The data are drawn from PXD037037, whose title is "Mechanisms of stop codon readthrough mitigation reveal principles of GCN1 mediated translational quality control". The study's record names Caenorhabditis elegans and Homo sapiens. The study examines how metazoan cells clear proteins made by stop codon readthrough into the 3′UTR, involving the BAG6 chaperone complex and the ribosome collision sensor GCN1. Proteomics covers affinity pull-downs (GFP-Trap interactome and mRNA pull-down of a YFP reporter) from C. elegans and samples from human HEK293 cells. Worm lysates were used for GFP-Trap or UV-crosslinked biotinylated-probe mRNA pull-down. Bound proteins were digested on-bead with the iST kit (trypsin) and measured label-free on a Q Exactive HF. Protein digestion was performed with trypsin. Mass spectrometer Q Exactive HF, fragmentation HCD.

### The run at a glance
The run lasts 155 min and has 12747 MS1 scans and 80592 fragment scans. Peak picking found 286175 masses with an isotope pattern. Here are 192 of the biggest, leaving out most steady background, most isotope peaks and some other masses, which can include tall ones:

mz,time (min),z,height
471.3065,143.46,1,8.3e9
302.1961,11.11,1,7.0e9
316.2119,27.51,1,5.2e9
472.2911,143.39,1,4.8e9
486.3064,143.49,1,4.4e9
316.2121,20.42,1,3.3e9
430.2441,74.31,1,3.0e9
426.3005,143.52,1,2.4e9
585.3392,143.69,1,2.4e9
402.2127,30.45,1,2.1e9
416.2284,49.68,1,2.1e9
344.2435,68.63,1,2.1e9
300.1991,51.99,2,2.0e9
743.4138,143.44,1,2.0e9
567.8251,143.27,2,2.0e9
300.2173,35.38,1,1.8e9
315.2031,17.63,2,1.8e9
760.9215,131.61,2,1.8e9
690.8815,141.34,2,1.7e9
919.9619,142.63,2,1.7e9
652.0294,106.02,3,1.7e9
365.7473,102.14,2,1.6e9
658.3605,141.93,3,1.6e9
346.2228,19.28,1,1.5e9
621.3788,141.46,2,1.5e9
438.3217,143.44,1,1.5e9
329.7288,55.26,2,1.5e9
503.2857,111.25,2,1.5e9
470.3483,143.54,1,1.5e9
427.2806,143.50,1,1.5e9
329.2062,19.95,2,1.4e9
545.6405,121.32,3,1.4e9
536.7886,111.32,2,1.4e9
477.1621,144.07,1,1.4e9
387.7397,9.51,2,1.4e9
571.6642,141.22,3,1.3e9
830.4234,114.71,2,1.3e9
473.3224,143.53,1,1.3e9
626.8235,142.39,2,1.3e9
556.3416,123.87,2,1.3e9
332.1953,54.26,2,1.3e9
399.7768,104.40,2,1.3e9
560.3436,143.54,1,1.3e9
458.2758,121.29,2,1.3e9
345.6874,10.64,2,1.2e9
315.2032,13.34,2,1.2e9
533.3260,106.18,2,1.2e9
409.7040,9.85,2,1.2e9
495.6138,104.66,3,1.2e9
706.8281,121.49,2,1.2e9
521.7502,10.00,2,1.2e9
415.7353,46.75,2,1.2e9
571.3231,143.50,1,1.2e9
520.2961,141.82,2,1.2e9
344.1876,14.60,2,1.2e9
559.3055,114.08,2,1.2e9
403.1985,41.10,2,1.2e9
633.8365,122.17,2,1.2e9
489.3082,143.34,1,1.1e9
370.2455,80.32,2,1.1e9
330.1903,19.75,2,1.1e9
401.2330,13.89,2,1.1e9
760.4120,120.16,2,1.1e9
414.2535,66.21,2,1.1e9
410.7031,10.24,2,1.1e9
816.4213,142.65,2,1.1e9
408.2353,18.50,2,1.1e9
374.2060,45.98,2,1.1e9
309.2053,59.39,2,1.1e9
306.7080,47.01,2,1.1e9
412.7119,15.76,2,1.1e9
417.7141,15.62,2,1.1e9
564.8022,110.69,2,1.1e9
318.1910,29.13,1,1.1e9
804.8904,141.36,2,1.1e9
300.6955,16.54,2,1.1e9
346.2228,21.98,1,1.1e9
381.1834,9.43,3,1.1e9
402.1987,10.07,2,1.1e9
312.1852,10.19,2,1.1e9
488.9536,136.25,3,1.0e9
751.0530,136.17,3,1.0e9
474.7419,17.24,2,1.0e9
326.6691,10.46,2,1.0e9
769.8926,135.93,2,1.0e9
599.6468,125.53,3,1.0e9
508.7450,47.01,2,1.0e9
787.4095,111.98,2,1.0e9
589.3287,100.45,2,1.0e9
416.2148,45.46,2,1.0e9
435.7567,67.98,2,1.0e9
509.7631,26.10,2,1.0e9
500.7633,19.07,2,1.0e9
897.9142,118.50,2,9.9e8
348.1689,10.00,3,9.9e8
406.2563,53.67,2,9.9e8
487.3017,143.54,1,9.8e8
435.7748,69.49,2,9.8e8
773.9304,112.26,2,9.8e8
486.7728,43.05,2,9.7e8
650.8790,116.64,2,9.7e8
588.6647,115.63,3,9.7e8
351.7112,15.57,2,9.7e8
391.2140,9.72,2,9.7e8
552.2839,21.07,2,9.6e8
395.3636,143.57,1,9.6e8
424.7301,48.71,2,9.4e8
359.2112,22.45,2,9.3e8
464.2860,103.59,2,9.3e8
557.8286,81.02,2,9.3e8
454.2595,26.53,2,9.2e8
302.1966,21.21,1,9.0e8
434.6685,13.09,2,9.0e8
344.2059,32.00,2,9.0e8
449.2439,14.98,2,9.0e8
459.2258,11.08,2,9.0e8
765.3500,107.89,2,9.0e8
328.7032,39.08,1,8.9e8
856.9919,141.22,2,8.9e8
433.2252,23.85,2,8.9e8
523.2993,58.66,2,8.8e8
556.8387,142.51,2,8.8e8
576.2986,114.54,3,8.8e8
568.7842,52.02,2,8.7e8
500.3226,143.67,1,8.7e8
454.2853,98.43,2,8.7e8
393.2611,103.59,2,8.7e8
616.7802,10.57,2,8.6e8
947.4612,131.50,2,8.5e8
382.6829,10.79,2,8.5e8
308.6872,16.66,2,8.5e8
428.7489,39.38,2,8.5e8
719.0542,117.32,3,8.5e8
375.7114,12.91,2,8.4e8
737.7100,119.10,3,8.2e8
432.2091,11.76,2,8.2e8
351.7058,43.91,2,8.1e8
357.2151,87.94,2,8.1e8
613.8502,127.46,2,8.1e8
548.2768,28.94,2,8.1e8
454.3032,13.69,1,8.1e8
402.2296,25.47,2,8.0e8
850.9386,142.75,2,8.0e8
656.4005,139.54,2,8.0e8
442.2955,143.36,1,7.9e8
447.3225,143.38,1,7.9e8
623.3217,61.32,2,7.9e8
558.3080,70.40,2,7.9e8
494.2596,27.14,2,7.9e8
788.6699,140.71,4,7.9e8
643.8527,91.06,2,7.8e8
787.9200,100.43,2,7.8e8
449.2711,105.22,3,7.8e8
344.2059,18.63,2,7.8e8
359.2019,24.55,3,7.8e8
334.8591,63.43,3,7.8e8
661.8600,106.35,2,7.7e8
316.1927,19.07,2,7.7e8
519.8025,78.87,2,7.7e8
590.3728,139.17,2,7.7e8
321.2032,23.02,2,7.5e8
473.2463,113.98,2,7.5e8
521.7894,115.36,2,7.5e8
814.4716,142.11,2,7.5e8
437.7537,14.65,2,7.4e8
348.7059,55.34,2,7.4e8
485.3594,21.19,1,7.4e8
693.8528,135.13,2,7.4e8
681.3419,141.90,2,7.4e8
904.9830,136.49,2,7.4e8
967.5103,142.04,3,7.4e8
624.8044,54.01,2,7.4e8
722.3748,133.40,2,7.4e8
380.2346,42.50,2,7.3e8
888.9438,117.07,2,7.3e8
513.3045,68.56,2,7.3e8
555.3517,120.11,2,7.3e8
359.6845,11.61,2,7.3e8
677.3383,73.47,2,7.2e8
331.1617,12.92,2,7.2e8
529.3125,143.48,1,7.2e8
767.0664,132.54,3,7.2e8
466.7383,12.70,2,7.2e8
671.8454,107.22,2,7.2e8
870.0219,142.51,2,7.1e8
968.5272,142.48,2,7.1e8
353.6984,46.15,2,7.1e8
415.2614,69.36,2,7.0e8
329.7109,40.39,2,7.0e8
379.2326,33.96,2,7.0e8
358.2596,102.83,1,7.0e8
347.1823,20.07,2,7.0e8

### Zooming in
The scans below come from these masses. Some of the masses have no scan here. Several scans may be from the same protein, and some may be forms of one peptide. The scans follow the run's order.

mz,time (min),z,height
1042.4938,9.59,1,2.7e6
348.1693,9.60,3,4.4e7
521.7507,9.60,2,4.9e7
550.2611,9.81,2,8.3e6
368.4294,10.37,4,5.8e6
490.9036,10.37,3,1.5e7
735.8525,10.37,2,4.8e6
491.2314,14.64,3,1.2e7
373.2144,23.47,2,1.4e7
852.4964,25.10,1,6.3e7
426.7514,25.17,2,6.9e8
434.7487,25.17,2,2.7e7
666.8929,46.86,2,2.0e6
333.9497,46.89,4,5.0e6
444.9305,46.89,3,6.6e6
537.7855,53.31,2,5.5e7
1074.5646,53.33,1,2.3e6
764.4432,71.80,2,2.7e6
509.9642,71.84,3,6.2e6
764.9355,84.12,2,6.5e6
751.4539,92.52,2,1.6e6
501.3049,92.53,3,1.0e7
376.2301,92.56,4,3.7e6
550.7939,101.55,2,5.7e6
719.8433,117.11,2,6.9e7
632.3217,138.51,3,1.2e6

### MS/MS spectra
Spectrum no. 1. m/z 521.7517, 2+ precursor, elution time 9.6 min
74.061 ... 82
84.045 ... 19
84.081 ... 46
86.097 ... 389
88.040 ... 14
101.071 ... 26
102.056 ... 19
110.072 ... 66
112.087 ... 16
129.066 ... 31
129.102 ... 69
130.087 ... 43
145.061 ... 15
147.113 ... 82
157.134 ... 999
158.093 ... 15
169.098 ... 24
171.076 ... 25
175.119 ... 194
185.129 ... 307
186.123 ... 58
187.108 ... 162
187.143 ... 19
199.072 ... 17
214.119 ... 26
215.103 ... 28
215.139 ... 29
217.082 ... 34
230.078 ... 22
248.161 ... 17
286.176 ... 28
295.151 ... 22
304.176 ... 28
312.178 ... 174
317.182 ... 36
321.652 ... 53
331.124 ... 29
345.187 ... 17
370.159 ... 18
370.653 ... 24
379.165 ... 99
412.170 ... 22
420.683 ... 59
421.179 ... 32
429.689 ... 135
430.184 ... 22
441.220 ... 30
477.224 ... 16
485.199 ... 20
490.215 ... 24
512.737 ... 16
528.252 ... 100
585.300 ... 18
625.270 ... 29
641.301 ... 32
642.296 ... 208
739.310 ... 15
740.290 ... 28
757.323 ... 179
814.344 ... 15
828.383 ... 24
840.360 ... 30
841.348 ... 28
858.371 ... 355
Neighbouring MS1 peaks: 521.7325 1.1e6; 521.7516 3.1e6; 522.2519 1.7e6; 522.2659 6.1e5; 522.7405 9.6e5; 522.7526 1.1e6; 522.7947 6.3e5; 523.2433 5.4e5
ID: AITDNSEHR
Confidence: confident
Protein: Small ribosomal subunit protein uS10 (rps-20, Q8WQA8)
Marked peaks: 175.119 y1; 312.178 y2; 441.220 y3; 528.252 y4; 642.296 y5; 321.652 y5 2+; 757.323 y6; 379.165 y6 2+; 858.371 y7; 429.689 y7 2+; 185.129 b2; 286.176 b3; 158.093 y1-NH3; 295.151 y2-NH3; 625.270 y5-NH3; 739.310 y6-H2O; 740.290 y6-NH3; 370.159 y6-H2O 2+; 370.653 y6-NH3 2+; 840.360 y7-H2O; 841.348 y7-NH3; 420.683 y7-H2O 2+; 421.179 y7-NH3 2+; 477.224 y8-H2O 2+; 157.134 a2; 187.143 int IT-CO; 199.072 int TD-H2O; 215.139 int IT; 217.082 int TD; 230.078 int DN; 331.124 int TDN; 74.061 immonium T; 84.045 immonium E-H2O; 86.097 immonium L/I; 88.040 immonium D; 102.056 immonium E; 110.072 immonium H; 112.087 immonium R-NH3

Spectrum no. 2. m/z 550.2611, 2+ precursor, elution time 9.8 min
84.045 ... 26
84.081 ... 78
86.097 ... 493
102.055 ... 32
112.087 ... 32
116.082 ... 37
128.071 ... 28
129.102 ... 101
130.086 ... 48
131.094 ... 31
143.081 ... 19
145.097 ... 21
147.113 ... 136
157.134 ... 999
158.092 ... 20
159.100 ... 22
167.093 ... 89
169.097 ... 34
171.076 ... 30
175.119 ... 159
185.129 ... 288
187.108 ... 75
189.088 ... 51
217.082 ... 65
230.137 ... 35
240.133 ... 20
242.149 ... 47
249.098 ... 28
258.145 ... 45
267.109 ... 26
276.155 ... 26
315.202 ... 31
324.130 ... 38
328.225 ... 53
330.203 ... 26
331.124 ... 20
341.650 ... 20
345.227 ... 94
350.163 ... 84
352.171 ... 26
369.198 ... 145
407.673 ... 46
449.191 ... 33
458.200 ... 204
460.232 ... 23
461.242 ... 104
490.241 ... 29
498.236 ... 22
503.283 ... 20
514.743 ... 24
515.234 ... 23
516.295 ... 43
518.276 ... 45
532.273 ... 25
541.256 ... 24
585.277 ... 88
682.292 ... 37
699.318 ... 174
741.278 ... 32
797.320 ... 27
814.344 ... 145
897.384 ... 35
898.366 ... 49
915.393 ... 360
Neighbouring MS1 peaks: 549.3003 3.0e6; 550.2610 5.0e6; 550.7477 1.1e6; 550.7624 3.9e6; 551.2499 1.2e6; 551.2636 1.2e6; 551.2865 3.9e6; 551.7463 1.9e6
Relative to scan 1, the neutral mass is about 57.02 Da heavier. Shared peaks include scan 1's b2 and y1. Shifted by that mass, divided by the ion's charge: that scan's y2 to 369.198, y4 to 585.277, y5 to 699.318, y5 2+ to 350.163, y6 to 814.344.
ID: AITDNSEH[+57.0215]R
Confidence: likely
Protein: Small ribosomal subunit protein uS10 (rps-20, Q8WQA8), if the peptide is right
Marked peaks: 175.119 y1; 369.198 y2; 585.277 y4; 699.318 y5; 350.163 y5 2+; 814.344 y6; 407.673 y6 2+; 915.393 y7; 458.200 y7 2+; 514.743 y8 2+; 185.129 b2; 158.092 y1-NH3; 352.171 y2-NH3; 682.292 y5-NH3; 341.650 y5-NH3 2+; 797.320 y6-NH3; 897.384 y7-H2O; 898.366 y7-NH3; 449.191 y7-H2O 2+; 157.134 a2; 541.256 p-H2O 2+; 189.088 int TD-CO; 217.082 int TD; 324.130 int EH[+57.0215]; 331.124 int TDN; 84.045 immonium E-H2O; 86.097 immonium L/I; 102.055 immonium E; 112.087 immonium R-NH3

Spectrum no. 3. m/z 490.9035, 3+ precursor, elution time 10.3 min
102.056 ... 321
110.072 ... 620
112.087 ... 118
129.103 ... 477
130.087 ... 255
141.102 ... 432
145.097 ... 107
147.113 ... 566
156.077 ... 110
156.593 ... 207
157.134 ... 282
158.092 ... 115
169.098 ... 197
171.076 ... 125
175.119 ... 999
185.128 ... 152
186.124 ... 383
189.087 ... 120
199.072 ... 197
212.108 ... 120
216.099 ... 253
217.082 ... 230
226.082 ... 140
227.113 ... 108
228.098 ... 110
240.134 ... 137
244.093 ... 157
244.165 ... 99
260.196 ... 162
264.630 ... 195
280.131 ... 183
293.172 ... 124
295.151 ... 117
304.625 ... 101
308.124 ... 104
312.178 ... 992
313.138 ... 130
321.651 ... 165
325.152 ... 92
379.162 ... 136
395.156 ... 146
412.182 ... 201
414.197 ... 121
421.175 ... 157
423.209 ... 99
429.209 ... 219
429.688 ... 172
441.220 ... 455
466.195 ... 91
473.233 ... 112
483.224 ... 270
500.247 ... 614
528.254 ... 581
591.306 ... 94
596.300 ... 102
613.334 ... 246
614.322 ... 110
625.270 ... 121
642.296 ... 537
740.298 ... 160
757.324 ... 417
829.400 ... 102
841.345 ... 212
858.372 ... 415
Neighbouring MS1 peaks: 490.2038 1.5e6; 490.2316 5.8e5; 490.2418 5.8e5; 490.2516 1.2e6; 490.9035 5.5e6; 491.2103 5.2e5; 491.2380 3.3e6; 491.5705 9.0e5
Against scan 1, the neutral mass is about 428.20 Da heavier. Recurring here: scan 1's y3, y4, y5, y5 2+, y6, y6 2+, y7 and y7 2+. Moved by the same mass: scan 1's b2 to 613.334 (b5 here).
ID: NEK[+57.0215]AITDNSEHR
Confidence: likely
Protein: Small ribosomal subunit protein uS10 (rps-20, Q8WQA8), if the peptide is right
Marked peaks: 175.119 y1; 312.178 y2; 156.593 y2 2+; 441.220 y3; 528.254 y4; 264.630 y4 2+; 642.296 y5; 321.651 y5 2+; 757.324 y6; 379.162 y6 2+; 858.372 y7; 429.688 y7 2+; 244.093 b2; 429.209 b3; 500.247 b4; 613.334 b5; 829.400 b7; 158.092 y1-NH3; 295.151 y2-NH3; 423.209 y3-H2O; 212.108 y3-H2O 2+; 625.270 y5-NH3; 313.138 y5-NH3 2+; 740.298 y6-NH3; 841.345 y7-NH3; 421.175 y7-NH3 2+; 226.082 b2-H2O; 412.182 b3-NH3; 483.224 b4-NH3; 596.300 b5-NH3; 216.099 a2; 157.134 int AI-CO; 185.128 int AI; 189.087 int TD-CO; 199.072 int TD-H2O; 217.082 int TD; 102.056 immonium E; 110.072 immonium H; 112.087 immonium R-NH3

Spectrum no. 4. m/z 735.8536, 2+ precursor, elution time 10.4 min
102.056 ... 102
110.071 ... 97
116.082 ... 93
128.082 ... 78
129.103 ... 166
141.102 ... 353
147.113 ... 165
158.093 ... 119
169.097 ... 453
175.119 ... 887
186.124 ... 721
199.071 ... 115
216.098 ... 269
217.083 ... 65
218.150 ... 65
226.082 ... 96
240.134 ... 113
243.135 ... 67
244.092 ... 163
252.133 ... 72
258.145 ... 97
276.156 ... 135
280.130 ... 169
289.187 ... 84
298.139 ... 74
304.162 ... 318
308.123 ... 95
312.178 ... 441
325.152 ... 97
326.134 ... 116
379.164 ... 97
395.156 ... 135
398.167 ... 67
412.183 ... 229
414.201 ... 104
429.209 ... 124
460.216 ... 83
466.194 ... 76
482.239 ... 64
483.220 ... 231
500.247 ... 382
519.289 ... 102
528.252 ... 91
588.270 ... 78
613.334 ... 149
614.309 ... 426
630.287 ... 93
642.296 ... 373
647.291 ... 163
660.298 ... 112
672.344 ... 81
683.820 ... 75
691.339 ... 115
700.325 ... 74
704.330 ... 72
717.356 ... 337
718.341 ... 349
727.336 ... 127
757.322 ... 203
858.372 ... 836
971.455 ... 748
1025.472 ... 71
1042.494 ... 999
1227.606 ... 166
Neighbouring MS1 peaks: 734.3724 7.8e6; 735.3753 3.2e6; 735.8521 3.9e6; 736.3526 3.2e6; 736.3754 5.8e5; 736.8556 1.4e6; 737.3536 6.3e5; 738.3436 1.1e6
Relative to scan 1, the neutral mass is about 428.20 Da heavier. Shared peaks include that scan's y1, y2, y4, y5, y6, y6 2+ and y7. Moved by the same mass: that scan's b2 to 613.334 (b5 here).
ID: NEK[+57.0215]AITDNSEHR
Confidence: probable
Protein: Small ribosomal subunit protein uS10 (rps-20, Q8WQA8)
Marked peaks: 175.119 y1; 312.178 y2; 528.252 y4; 642.296 y5; 757.322 y6; 379.164 y6 2+; 858.372 y7; 971.455 y8; 1042.494 y9; 1227.606 y10; 614.309 y10 2+; 244.092 b2; 429.209 b3; 500.247 b4; 613.334 b5; 158.093 y1-NH3; 1025.472 y9-NH3; 226.082 b2-H2O; 412.183 b3-NH3; 482.239 b4-H2O; 483.220 b4-NH3; 216.098 a2; 727.336 p-NH3 2+; 199.071 int TD-H2O; 217.083 int TD; 102.056 immonium E; 110.071 immonium H

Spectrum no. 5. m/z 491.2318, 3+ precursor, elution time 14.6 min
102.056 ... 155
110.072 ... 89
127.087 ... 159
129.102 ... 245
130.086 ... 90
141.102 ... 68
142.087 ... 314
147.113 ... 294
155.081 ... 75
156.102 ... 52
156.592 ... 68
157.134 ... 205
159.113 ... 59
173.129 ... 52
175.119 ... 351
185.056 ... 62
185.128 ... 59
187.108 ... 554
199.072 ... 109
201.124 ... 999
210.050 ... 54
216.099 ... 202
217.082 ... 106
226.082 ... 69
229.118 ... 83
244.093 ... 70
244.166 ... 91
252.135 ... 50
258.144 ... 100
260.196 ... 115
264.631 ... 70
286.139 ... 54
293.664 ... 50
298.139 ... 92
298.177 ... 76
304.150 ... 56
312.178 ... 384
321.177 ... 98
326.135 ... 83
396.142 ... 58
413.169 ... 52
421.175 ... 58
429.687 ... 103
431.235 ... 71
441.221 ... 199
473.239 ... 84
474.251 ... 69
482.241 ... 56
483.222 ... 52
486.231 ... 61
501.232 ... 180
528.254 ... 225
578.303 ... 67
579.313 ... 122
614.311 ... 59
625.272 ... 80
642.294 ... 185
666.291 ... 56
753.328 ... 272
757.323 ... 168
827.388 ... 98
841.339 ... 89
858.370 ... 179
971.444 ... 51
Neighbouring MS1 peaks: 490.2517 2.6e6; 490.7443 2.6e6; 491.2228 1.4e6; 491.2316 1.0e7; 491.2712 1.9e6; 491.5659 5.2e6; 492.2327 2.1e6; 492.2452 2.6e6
Relative to scan 4, the neutral mass is about 0.98 Da heavier. Recurring here: scan 4's b2, y1, y2, y4, y5, y6, y7 and y8. Shifted by that mass: that scan's b4 to 501.232, b5 to 614.311.
ID: NEK[+58.0055]AITDNSEHR
Confidence: likely
Protein: Small ribosomal subunit protein uS10 (rps-20, Q8WQA8), if the peptide is right
Marked peaks: 175.119 y1; 312.178 y2; 156.592 y2 2+; 441.221 y3; 528.254 y4; 264.631 y4 2+; 642.294 y5; 757.323 y6; 858.370 y7; 429.687 y7 2+; 971.444 y8; 486.231 y8 2+; 244.093 b2; 501.232 b4; 614.311 b5; 625.272 y5-NH3; 841.339 y7-NH3; 421.175 y7-NH3 2+; 226.082 b2-H2O; 413.169 b3-NH3; 483.222 b4-H2O; 216.099 a2; 473.239 a4; 102.056 immonium E; 110.072 immonium H

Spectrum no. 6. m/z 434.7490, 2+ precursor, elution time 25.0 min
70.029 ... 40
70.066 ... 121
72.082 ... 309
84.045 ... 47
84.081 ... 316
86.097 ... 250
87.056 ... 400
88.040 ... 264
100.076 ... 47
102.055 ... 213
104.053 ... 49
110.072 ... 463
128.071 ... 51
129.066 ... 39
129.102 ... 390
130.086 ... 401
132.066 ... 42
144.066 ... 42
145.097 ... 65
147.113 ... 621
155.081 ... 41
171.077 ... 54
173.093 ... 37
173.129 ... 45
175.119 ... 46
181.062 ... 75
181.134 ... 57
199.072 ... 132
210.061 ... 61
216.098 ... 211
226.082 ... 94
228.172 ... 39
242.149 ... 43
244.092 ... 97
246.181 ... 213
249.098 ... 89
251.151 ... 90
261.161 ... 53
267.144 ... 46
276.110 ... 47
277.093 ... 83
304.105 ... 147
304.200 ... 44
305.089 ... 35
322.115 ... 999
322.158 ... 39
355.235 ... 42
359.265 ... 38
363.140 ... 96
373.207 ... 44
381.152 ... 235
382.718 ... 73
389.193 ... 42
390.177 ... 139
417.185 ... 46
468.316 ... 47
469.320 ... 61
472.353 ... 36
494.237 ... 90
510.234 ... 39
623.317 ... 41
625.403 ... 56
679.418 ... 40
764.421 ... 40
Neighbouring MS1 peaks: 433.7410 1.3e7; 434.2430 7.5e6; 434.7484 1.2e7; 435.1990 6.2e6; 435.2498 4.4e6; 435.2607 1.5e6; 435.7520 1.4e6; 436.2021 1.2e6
ID: none found

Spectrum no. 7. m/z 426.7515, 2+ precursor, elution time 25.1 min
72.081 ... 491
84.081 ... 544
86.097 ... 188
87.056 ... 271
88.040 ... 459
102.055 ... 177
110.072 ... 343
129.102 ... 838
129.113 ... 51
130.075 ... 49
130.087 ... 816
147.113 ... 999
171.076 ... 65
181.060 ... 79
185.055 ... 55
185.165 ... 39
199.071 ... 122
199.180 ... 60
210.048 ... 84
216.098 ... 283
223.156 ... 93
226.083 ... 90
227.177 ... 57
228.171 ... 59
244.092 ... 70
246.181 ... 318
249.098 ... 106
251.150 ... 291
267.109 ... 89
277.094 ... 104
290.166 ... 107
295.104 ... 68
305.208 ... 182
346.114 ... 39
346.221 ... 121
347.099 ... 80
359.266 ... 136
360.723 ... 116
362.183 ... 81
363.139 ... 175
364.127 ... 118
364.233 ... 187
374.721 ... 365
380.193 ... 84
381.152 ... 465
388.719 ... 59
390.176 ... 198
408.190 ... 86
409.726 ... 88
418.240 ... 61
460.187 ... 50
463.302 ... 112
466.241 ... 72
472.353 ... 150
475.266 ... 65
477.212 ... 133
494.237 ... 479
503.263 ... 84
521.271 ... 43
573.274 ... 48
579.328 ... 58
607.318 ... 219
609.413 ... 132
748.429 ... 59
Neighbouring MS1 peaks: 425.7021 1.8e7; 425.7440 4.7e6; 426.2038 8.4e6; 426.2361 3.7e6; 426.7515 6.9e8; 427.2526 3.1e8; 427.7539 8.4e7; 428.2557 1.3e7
ID: NEHLIVK
Confidence: probable
Protein: Small ribosomal subunit protein uS10 (rps-20, Q8WQA8)
Marked peaks: 147.113 y1; 246.181 y2; 359.266 y3; 472.353 y4; 609.413 y5; 305.208 y5 2+; 244.092 b2; 381.152 b3; 494.237 b4; 607.318 b5; 129.102 y1-H2O; 130.087 y1-NH3; 228.171 y2-H2O; 360.723 y6-H2O 2+; 226.083 b2-H2O; 363.139 b3-H2O; 364.127 b3-NH3; 477.212 b4-NH3; 87.056 a1; 216.098 a2; 466.241 a4; 579.328 a5; 418.240 p-NH3 2+; 199.180 int LI-CO; 223.156 int HL-CO; 227.177 int LI; 249.098 int EH-H2O; 251.150 int HL; 267.109 int EH; 362.183 int EHL-H2O; 364.233 int HLI; 380.193 int EHL; 463.302 int HLIV; 72.081 immonium V; 84.081 immonium K-NH3; 86.097 immonium L/I; 102.055 immonium E; 110.072 immonium H

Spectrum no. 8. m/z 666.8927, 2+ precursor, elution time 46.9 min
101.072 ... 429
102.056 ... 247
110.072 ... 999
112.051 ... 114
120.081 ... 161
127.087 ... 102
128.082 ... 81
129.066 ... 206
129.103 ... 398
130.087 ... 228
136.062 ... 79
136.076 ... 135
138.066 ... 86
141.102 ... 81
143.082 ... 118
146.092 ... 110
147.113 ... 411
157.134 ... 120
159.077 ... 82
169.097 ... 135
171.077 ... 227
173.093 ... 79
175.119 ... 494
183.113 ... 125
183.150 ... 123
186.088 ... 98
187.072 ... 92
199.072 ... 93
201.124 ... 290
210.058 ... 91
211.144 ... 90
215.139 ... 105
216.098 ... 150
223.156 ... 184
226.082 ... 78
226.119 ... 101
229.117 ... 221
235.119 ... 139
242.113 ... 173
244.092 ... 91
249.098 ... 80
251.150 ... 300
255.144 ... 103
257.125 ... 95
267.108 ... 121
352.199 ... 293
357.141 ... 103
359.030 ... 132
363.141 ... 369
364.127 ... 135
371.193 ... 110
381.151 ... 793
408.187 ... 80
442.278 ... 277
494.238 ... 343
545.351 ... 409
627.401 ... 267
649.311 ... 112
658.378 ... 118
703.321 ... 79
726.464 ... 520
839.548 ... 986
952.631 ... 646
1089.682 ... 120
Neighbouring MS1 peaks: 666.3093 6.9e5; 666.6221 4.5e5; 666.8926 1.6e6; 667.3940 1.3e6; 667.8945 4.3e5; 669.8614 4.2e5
Against scan 7, the neutral mass is about 480.28 Da heavier. Recurring here: that scan's b2, b3 and b4. Shifted by that mass: scan 7's y1 to 627.401 (y5 here), y2 to 726.464 (y6 here), y3 to 839.548 (y7 here), y4 to 952.631 (y8 here), y5 to 1089.682 (y9 here).
ID: NEHLIVK[+57.0215]GPIR
Confidence: likely
Protein: Small ribosomal subunit protein uS10 (rps-20, Q8WQA8), if the peptide is right
Marked peaks: 175.119 y1; 442.278 y4; 627.401 y5; 726.464 y6; 839.548 y7; 952.631 y8; 1089.682 y9; 545.351 y9 2+; 244.092 b2; 381.151 b3; 494.238 b4; 226.082 b2-H2O; 363.141 b3-H2O; 364.127 b3-NH3; 216.098 a2; 658.378 p-NH3 2+; 183.150 int PI-CO; 211.144 int PI; 223.156 int HL-CO; 249.098 int EH-H2O; 251.150 int HL; 267.108 int EH; 102.056 immonium E; 110.072 immonium H

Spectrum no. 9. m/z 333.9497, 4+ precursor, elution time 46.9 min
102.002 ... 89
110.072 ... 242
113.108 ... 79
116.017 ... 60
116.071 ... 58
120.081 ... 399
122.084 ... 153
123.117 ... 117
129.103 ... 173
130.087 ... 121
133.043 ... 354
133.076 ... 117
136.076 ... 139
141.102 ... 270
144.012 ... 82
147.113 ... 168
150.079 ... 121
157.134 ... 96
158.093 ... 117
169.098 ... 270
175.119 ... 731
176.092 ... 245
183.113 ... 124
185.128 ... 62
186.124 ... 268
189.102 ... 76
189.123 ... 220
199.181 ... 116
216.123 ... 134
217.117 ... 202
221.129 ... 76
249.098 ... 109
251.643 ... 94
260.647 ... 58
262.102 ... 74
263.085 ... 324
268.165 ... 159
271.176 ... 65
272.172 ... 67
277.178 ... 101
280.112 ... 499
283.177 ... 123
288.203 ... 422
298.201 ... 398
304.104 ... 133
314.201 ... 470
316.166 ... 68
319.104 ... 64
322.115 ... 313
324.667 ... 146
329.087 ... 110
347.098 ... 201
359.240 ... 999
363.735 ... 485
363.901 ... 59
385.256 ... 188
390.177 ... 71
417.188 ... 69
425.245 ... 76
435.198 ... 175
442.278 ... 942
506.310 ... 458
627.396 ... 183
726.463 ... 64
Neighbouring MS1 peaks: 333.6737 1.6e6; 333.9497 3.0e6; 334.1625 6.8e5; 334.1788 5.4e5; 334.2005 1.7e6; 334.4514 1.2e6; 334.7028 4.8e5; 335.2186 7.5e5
ID: NEHLIVK[+57.0215]GPIR
Confidence: probable
Protein: Small ribosomal subunit protein uS10 (rps-20, Q8WQA8)
Marked peaks: 175.119 y1; 288.203 y2; 385.256 y3; 442.278 y4; 627.396 y5; 314.201 y5 2+; 726.463 y6; 363.735 y6 2+; 363.901 y9 3+; 158.093 y1-NH3; 271.176 y2-NH3; 268.165 int GPI; 110.072 immonium H

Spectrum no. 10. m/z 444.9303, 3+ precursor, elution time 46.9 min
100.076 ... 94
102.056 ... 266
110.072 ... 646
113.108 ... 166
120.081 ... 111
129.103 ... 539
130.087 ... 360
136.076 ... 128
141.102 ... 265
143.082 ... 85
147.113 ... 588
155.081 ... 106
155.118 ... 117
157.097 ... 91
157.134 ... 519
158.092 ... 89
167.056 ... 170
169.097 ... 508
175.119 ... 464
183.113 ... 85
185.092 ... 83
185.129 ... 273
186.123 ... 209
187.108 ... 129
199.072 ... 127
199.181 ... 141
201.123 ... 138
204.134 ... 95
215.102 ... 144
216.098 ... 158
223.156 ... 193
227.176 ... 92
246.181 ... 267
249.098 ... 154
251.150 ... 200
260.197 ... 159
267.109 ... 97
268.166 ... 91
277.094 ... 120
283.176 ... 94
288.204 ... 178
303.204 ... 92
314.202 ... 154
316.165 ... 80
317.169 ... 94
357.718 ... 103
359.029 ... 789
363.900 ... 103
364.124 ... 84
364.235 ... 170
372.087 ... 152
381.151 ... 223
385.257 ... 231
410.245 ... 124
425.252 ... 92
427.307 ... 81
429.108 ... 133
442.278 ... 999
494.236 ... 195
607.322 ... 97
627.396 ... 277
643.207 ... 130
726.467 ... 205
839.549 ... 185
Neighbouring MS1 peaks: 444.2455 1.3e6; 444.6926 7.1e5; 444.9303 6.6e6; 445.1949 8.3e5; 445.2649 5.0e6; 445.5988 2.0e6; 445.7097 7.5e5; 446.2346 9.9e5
Same neutral mass as scan 9, at another charge and at about the same time. Shared peaks include scan 9's y1, y2, y3, y4, y5, y5 2+, y6 and y9 3+.
ID: NEHLIVK[+57.0215]GPIR
Confidence: probable
Protein: Small ribosomal subunit protein uS10 (rps-20, Q8WQA8)
Marked peaks: 175.119 y1; 288.204 y2; 385.257 y3; 442.278 y4; 627.396 y5; 314.202 y5 2+; 726.467 y6; 839.549 y7; 363.900 y9 3+; 381.151 b3; 494.236 b4; 607.322 b5; 158.092 y1-NH3; 425.252 y4-NH3; 364.124 b3-NH3; 216.098 a2; 268.166 int GPI; 364.235 int HLI; 102.056 immonium E; 110.072 immonium H

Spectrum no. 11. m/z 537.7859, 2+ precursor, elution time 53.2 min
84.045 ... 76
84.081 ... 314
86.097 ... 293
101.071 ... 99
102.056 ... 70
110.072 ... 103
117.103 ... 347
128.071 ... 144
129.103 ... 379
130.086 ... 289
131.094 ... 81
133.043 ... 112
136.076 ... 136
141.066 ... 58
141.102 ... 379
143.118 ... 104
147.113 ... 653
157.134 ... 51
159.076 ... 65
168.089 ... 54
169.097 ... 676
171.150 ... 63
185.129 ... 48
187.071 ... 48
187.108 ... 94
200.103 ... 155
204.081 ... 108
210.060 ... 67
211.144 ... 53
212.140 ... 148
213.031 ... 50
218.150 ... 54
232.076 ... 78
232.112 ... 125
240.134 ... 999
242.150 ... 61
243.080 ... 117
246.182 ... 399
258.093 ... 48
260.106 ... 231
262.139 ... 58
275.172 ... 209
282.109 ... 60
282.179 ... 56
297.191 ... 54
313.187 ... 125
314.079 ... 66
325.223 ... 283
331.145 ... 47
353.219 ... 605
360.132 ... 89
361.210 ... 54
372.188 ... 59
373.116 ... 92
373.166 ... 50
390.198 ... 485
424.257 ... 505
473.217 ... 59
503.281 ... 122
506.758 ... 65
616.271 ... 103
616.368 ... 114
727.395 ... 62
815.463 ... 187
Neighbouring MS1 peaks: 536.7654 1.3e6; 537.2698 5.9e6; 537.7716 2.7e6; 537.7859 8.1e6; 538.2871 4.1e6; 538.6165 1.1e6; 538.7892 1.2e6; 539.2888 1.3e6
ID: VC[+57.0215]AQLIDGAK
Confidence: confident
Protein: Small ribosomal subunit protein uS10 (rps-20, Q8WQA8)
Marked peaks: 147.113 y1; 218.150 y2; 275.172 y3; 390.198 y4; 503.281 y5; 616.368 y6; 815.463 y8; 260.106 b2; 331.145 b3; 129.103 y1-H2O; 130.086 y1-NH3; 372.188 y4-H2O; 727.395 y7-NH3; 232.112 a2; 313.187 int AQL; 360.132 int C[+57.0215]AQ; 473.217 int C[+57.0215]AQL; 84.045 immonium Q-NH3; 84.081 immonium K-NH3; 86.097 immonium L/I; 101.071 immonium Q; 133.043 immonium C(cam)

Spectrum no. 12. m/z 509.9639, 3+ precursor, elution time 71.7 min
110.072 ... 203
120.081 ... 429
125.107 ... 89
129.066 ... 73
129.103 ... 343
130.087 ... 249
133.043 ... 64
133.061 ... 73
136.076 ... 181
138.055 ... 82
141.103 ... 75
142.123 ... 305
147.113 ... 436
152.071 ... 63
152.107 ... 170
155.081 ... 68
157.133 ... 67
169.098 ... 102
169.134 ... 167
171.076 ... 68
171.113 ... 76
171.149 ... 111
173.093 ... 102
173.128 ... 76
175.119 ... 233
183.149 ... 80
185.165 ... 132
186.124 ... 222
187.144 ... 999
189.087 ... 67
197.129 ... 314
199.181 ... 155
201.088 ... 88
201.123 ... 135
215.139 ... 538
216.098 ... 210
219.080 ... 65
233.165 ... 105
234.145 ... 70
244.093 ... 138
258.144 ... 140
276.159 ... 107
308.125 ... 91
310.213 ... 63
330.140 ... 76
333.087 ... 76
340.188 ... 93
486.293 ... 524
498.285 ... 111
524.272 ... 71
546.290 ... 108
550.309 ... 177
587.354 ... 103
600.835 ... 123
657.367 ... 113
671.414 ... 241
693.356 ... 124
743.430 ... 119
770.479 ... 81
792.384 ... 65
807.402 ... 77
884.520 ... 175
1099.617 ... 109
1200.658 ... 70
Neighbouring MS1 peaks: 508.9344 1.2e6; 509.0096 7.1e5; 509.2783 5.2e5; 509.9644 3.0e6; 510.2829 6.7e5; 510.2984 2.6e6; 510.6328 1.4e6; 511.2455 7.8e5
ID: LTLTSQNVK[+57.0215]PLEK
Confidence: probable
Protein: Small ribosomal subunit protein uS10 (rps-20, Q8WQA8)
Marked peaks: 147.113 y1; 276.159 y2; 486.293 y4; 671.414 y5; 770.479 y6; 884.520 y7; 1099.617 y9; 550.309 y9 2+; 1200.658 y10; 600.835 y10 2+; 215.139 b2; 129.103 y1-H2O; 130.087 y1-NH3; 258.144 y2-H2O; 197.129 b2-H2O; 310.213 b3-H2O; 187.144 a2; 171.076 int TS-H2O; 189.087 int TS; 216.098 int SQ; 330.140 int SQN; 340.188 int PLE

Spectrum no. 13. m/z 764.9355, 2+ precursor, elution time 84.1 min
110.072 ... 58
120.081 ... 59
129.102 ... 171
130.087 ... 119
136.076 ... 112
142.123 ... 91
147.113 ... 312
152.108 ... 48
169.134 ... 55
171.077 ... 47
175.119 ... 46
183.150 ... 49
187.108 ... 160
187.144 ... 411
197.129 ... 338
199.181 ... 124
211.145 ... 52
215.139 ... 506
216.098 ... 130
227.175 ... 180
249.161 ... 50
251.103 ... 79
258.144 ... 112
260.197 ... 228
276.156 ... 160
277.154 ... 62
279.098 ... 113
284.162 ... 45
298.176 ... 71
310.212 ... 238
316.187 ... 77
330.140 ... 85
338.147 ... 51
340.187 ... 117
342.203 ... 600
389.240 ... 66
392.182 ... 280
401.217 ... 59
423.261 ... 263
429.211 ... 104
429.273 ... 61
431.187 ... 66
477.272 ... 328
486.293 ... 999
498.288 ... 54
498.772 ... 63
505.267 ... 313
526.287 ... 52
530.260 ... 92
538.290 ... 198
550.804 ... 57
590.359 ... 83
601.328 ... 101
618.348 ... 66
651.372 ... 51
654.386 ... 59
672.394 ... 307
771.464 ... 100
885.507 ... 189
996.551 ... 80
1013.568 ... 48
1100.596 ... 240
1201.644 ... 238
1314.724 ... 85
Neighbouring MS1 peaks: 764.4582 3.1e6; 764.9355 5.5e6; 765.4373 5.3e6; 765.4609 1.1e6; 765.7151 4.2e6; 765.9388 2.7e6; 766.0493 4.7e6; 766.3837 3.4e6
Relative to scan 12, this peptide measures about 0.99 Da heavier. The peaks in common include that scan's b2, y1, y2 and y4. Moved by the same mass, divided by the ion's charge: scan 12's y5 to 672.394, y6 to 771.464, y7 to 885.507, y9 to 1100.596, y9 2+ to 550.804.
ID: LTLTSQNVK[+58.0055]PLEK
Confidence: likely
Protein: Small ribosomal subunit protein uS10 (rps-20, Q8WQA8), if the peptide is right
Marked peaks: 147.113 y1; 276.156 y2; 389.240 y3; 486.293 y4; 672.394 y5; 771.464 y6; 885.507 y7; 1013.568 y8; 1100.596 y9; 550.804 y9 2+; 1201.644 y10; 601.328 y10 2+; 1314.724 y11; 215.139 b2; 429.273 b4; 129.102 y1-H2O; 130.087 y1-NH3; 258.144 y2-H2O; 654.386 y5-H2O; 498.772 y8-NH3 2+; 197.129 b2-H2O; 310.212 b3-H2O; 498.288 b5-H2O; 187.144 a2; 183.150 int PL-CO; 211.145 int PL; 216.098 int SQ; 284.162 int K[+58.0055]P; 298.176 int TLT-H2O; 316.187 int TLT; 330.140 int SQN; 340.187 int PLE; 429.211 int SQNV; 431.187 int TSQN; 526.287 int K[+58.0055]PLE

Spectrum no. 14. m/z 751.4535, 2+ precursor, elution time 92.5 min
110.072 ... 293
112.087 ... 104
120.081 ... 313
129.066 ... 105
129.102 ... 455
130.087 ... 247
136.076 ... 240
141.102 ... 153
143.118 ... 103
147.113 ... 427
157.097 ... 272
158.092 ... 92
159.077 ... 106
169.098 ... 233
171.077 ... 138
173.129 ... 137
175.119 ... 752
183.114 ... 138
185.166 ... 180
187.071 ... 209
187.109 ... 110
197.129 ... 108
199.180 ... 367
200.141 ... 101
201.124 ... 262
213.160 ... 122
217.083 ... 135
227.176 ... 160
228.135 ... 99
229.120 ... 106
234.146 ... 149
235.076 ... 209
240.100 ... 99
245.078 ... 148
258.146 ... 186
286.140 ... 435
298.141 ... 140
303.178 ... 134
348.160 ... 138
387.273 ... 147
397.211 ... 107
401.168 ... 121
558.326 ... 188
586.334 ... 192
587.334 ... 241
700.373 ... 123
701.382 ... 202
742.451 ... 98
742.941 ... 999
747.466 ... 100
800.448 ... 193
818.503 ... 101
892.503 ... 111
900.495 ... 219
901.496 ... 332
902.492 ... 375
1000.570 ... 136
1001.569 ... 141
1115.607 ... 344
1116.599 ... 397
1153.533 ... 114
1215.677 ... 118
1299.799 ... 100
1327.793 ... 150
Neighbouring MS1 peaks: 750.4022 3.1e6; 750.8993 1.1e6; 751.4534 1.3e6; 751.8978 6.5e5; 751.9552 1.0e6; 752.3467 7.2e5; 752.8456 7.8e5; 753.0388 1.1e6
ID: RLINLHAPAEVLR
Confidence: probable
Protein: Small ribosomal subunit protein uS10 (rps-20, Q8WQA8)
Marked peaks: 175.119 y1; 387.273 y3; 892.503 y8; 747.466 b6; 818.503 b7; 558.326 b10 2+; 1327.793 b12; 158.092 y1-NH3; 1299.799 a12; 742.451 p-H2O 2+; 742.941 p-NH3 2+; 298.141 int PAE; 397.211 int PAEV; 110.072 immonium H; 112.087 immonium R-NH3

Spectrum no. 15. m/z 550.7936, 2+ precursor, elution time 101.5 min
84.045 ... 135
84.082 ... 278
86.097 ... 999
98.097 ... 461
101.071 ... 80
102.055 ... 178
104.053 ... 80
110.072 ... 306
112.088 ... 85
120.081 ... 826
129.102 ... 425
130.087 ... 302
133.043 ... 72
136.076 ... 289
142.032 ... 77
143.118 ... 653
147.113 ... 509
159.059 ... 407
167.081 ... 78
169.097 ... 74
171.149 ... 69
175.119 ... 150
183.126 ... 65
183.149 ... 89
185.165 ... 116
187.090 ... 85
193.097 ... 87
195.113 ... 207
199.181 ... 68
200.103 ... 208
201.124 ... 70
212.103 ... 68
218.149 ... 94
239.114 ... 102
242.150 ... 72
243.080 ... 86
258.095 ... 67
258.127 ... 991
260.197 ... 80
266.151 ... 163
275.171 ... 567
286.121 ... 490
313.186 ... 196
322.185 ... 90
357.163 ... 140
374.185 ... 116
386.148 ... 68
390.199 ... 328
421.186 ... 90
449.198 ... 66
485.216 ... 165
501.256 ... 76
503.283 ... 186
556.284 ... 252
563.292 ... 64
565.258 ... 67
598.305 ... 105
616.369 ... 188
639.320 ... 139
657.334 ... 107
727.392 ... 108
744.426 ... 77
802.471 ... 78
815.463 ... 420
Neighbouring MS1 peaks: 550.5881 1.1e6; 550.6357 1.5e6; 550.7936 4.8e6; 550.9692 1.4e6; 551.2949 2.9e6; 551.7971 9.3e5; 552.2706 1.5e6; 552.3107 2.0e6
Relative to scan 11, the neutral mass is about 26.02 Da heavier. The peaks in common include that scan's y1, y2, y3, y4, y5, y6 and y8. Moved by the same mass: scan 11's b2 to 286.121, b3 to 357.163.
ID: [+26.0157]-VC[+57.0215]AQLIDGAK
Confidence: probable
Protein: Small ribosomal subunit protein uS10 (rps-20, Q8WQA8)
Marked peaks: 147.113 y1; 218.149 y2; 275.171 y3; 390.199 y4; 503.283 y5; 616.369 y6; 744.426 y7; 815.463 y8; 286.121 b2; 357.163 b3; 485.216 b4; 598.305 b5; 129.102 y1-H2O; 130.087 y1-NH3; 201.124 y2-NH3; 727.392 y7-NH3; 98.097 a1; 258.127 a2; 200.103 int AQ; 242.150 int QL; 313.186 int AQL; 84.045 immonium Q-NH3; 84.082 immonium K-NH3; 86.097 immonium L/I; 101.071 immonium Q; 133.043 immonium C(cam)

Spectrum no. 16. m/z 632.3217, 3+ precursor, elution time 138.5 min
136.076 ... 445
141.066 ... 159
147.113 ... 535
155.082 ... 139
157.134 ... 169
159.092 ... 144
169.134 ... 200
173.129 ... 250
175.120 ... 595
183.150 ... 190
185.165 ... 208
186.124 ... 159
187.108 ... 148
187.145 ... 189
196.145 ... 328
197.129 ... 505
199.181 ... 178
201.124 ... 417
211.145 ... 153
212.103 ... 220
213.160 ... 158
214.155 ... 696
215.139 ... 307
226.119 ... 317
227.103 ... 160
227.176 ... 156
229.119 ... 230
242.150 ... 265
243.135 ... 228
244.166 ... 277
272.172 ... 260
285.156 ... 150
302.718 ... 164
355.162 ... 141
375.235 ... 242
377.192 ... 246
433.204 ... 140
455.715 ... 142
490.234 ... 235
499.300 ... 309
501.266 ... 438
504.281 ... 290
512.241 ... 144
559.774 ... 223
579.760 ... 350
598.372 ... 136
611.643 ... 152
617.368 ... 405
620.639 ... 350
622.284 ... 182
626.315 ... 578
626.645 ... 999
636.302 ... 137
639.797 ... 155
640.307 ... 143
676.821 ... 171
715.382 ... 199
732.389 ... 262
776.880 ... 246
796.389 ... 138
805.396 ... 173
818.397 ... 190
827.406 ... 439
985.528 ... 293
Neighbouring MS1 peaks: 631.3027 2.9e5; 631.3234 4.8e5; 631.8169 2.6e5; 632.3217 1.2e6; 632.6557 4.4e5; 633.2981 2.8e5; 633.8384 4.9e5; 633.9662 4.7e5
ID: QITSISIEPGVDIEVTR, carrying a calcium ion in place of two protons (+37.947 Da) at an undetermined site
Confidence: probable
Protein: Small ribosomal subunit protein uS10 (rps-20, Q8WQA8)
Marked peaks: 175.120 y1; 375.235 y3; 504.281 y4; 617.368 y5; 732.389 y6; 985.528 y9; 676.821 y12 2+; 776.880 y14 2+; 827.406 y15 2+; 242.150 b2; 818.397 y15-H2O 2+; 214.155 a2; 626.315 p-H2O 3+; 626.645 p-NH3 3+

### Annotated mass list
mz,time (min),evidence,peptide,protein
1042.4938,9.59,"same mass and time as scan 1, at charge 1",AITDNSEHR,rps-20
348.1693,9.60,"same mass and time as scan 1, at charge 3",AITDNSEHR,rps-20
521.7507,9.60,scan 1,AITDNSEHR,rps-20
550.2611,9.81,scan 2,AITDNSEH[+57.0215]R (uncertain),"rps-20, if the peptide is right"
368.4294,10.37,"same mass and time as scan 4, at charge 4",NEK[+57.0215]AITDNSEHR,rps-20
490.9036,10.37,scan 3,NEK[+57.0215]AITDNSEHR (uncertain),"rps-20, if the peptide is right"
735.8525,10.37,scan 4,NEK[+57.0215]AITDNSEHR,rps-20
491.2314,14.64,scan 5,NEK[+58.0055]AITDNSEHR (uncertain),"rps-20, if the peptide is right"
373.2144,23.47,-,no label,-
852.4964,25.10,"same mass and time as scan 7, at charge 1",NEHLIVK,rps-20
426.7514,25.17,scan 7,NEHLIVK,rps-20
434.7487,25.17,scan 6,no label,-
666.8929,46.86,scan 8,NEHLIVK[+57.0215]GPIR (uncertain),"rps-20, if the peptide is right"
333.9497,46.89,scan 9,NEHLIVK[+57.0215]GPIR,rps-20
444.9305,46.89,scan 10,NEHLIVK[+57.0215]GPIR,rps-20
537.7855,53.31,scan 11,VC[+57.0215]AQLIDGAK,rps-20
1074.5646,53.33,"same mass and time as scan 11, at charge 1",VC[+57.0215]AQLIDGAK,rps-20
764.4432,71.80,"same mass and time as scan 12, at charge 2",LTLTSQNVK[+57.0215]PLEK,rps-20
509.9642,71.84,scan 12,LTLTSQNVK[+57.0215]PLEK,rps-20
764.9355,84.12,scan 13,LTLTSQNVK[+58.0055]PLEK (uncertain),"rps-20, if the peptide is right"
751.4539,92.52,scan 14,RLINLHAPAEVLR,rps-20
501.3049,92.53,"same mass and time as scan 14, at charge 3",RLINLHAPAEVLR,rps-20
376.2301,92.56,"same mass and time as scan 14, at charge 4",RLINLHAPAEVLR,rps-20
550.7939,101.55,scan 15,[+26.0157]-VC[+57.0215]AQLIDGAK,rps-20
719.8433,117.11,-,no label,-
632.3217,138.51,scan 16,QITSISIEPGVDIEVTR + a calcium ion in place of two protons (+37.947 Da) (site open),rps-20

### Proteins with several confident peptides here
- Scans 1, 4, 7, 9, 10, 11, 12, 14, 15 and 16: 8 peptides of Small ribosomal subunit protein uS10 (rps-20, Q8WQA8). These scans cover residues 7-18, 21-54 and 86-115 of its 117 residues. Scans 2, 3, 5, 8 and 13 may belong here too.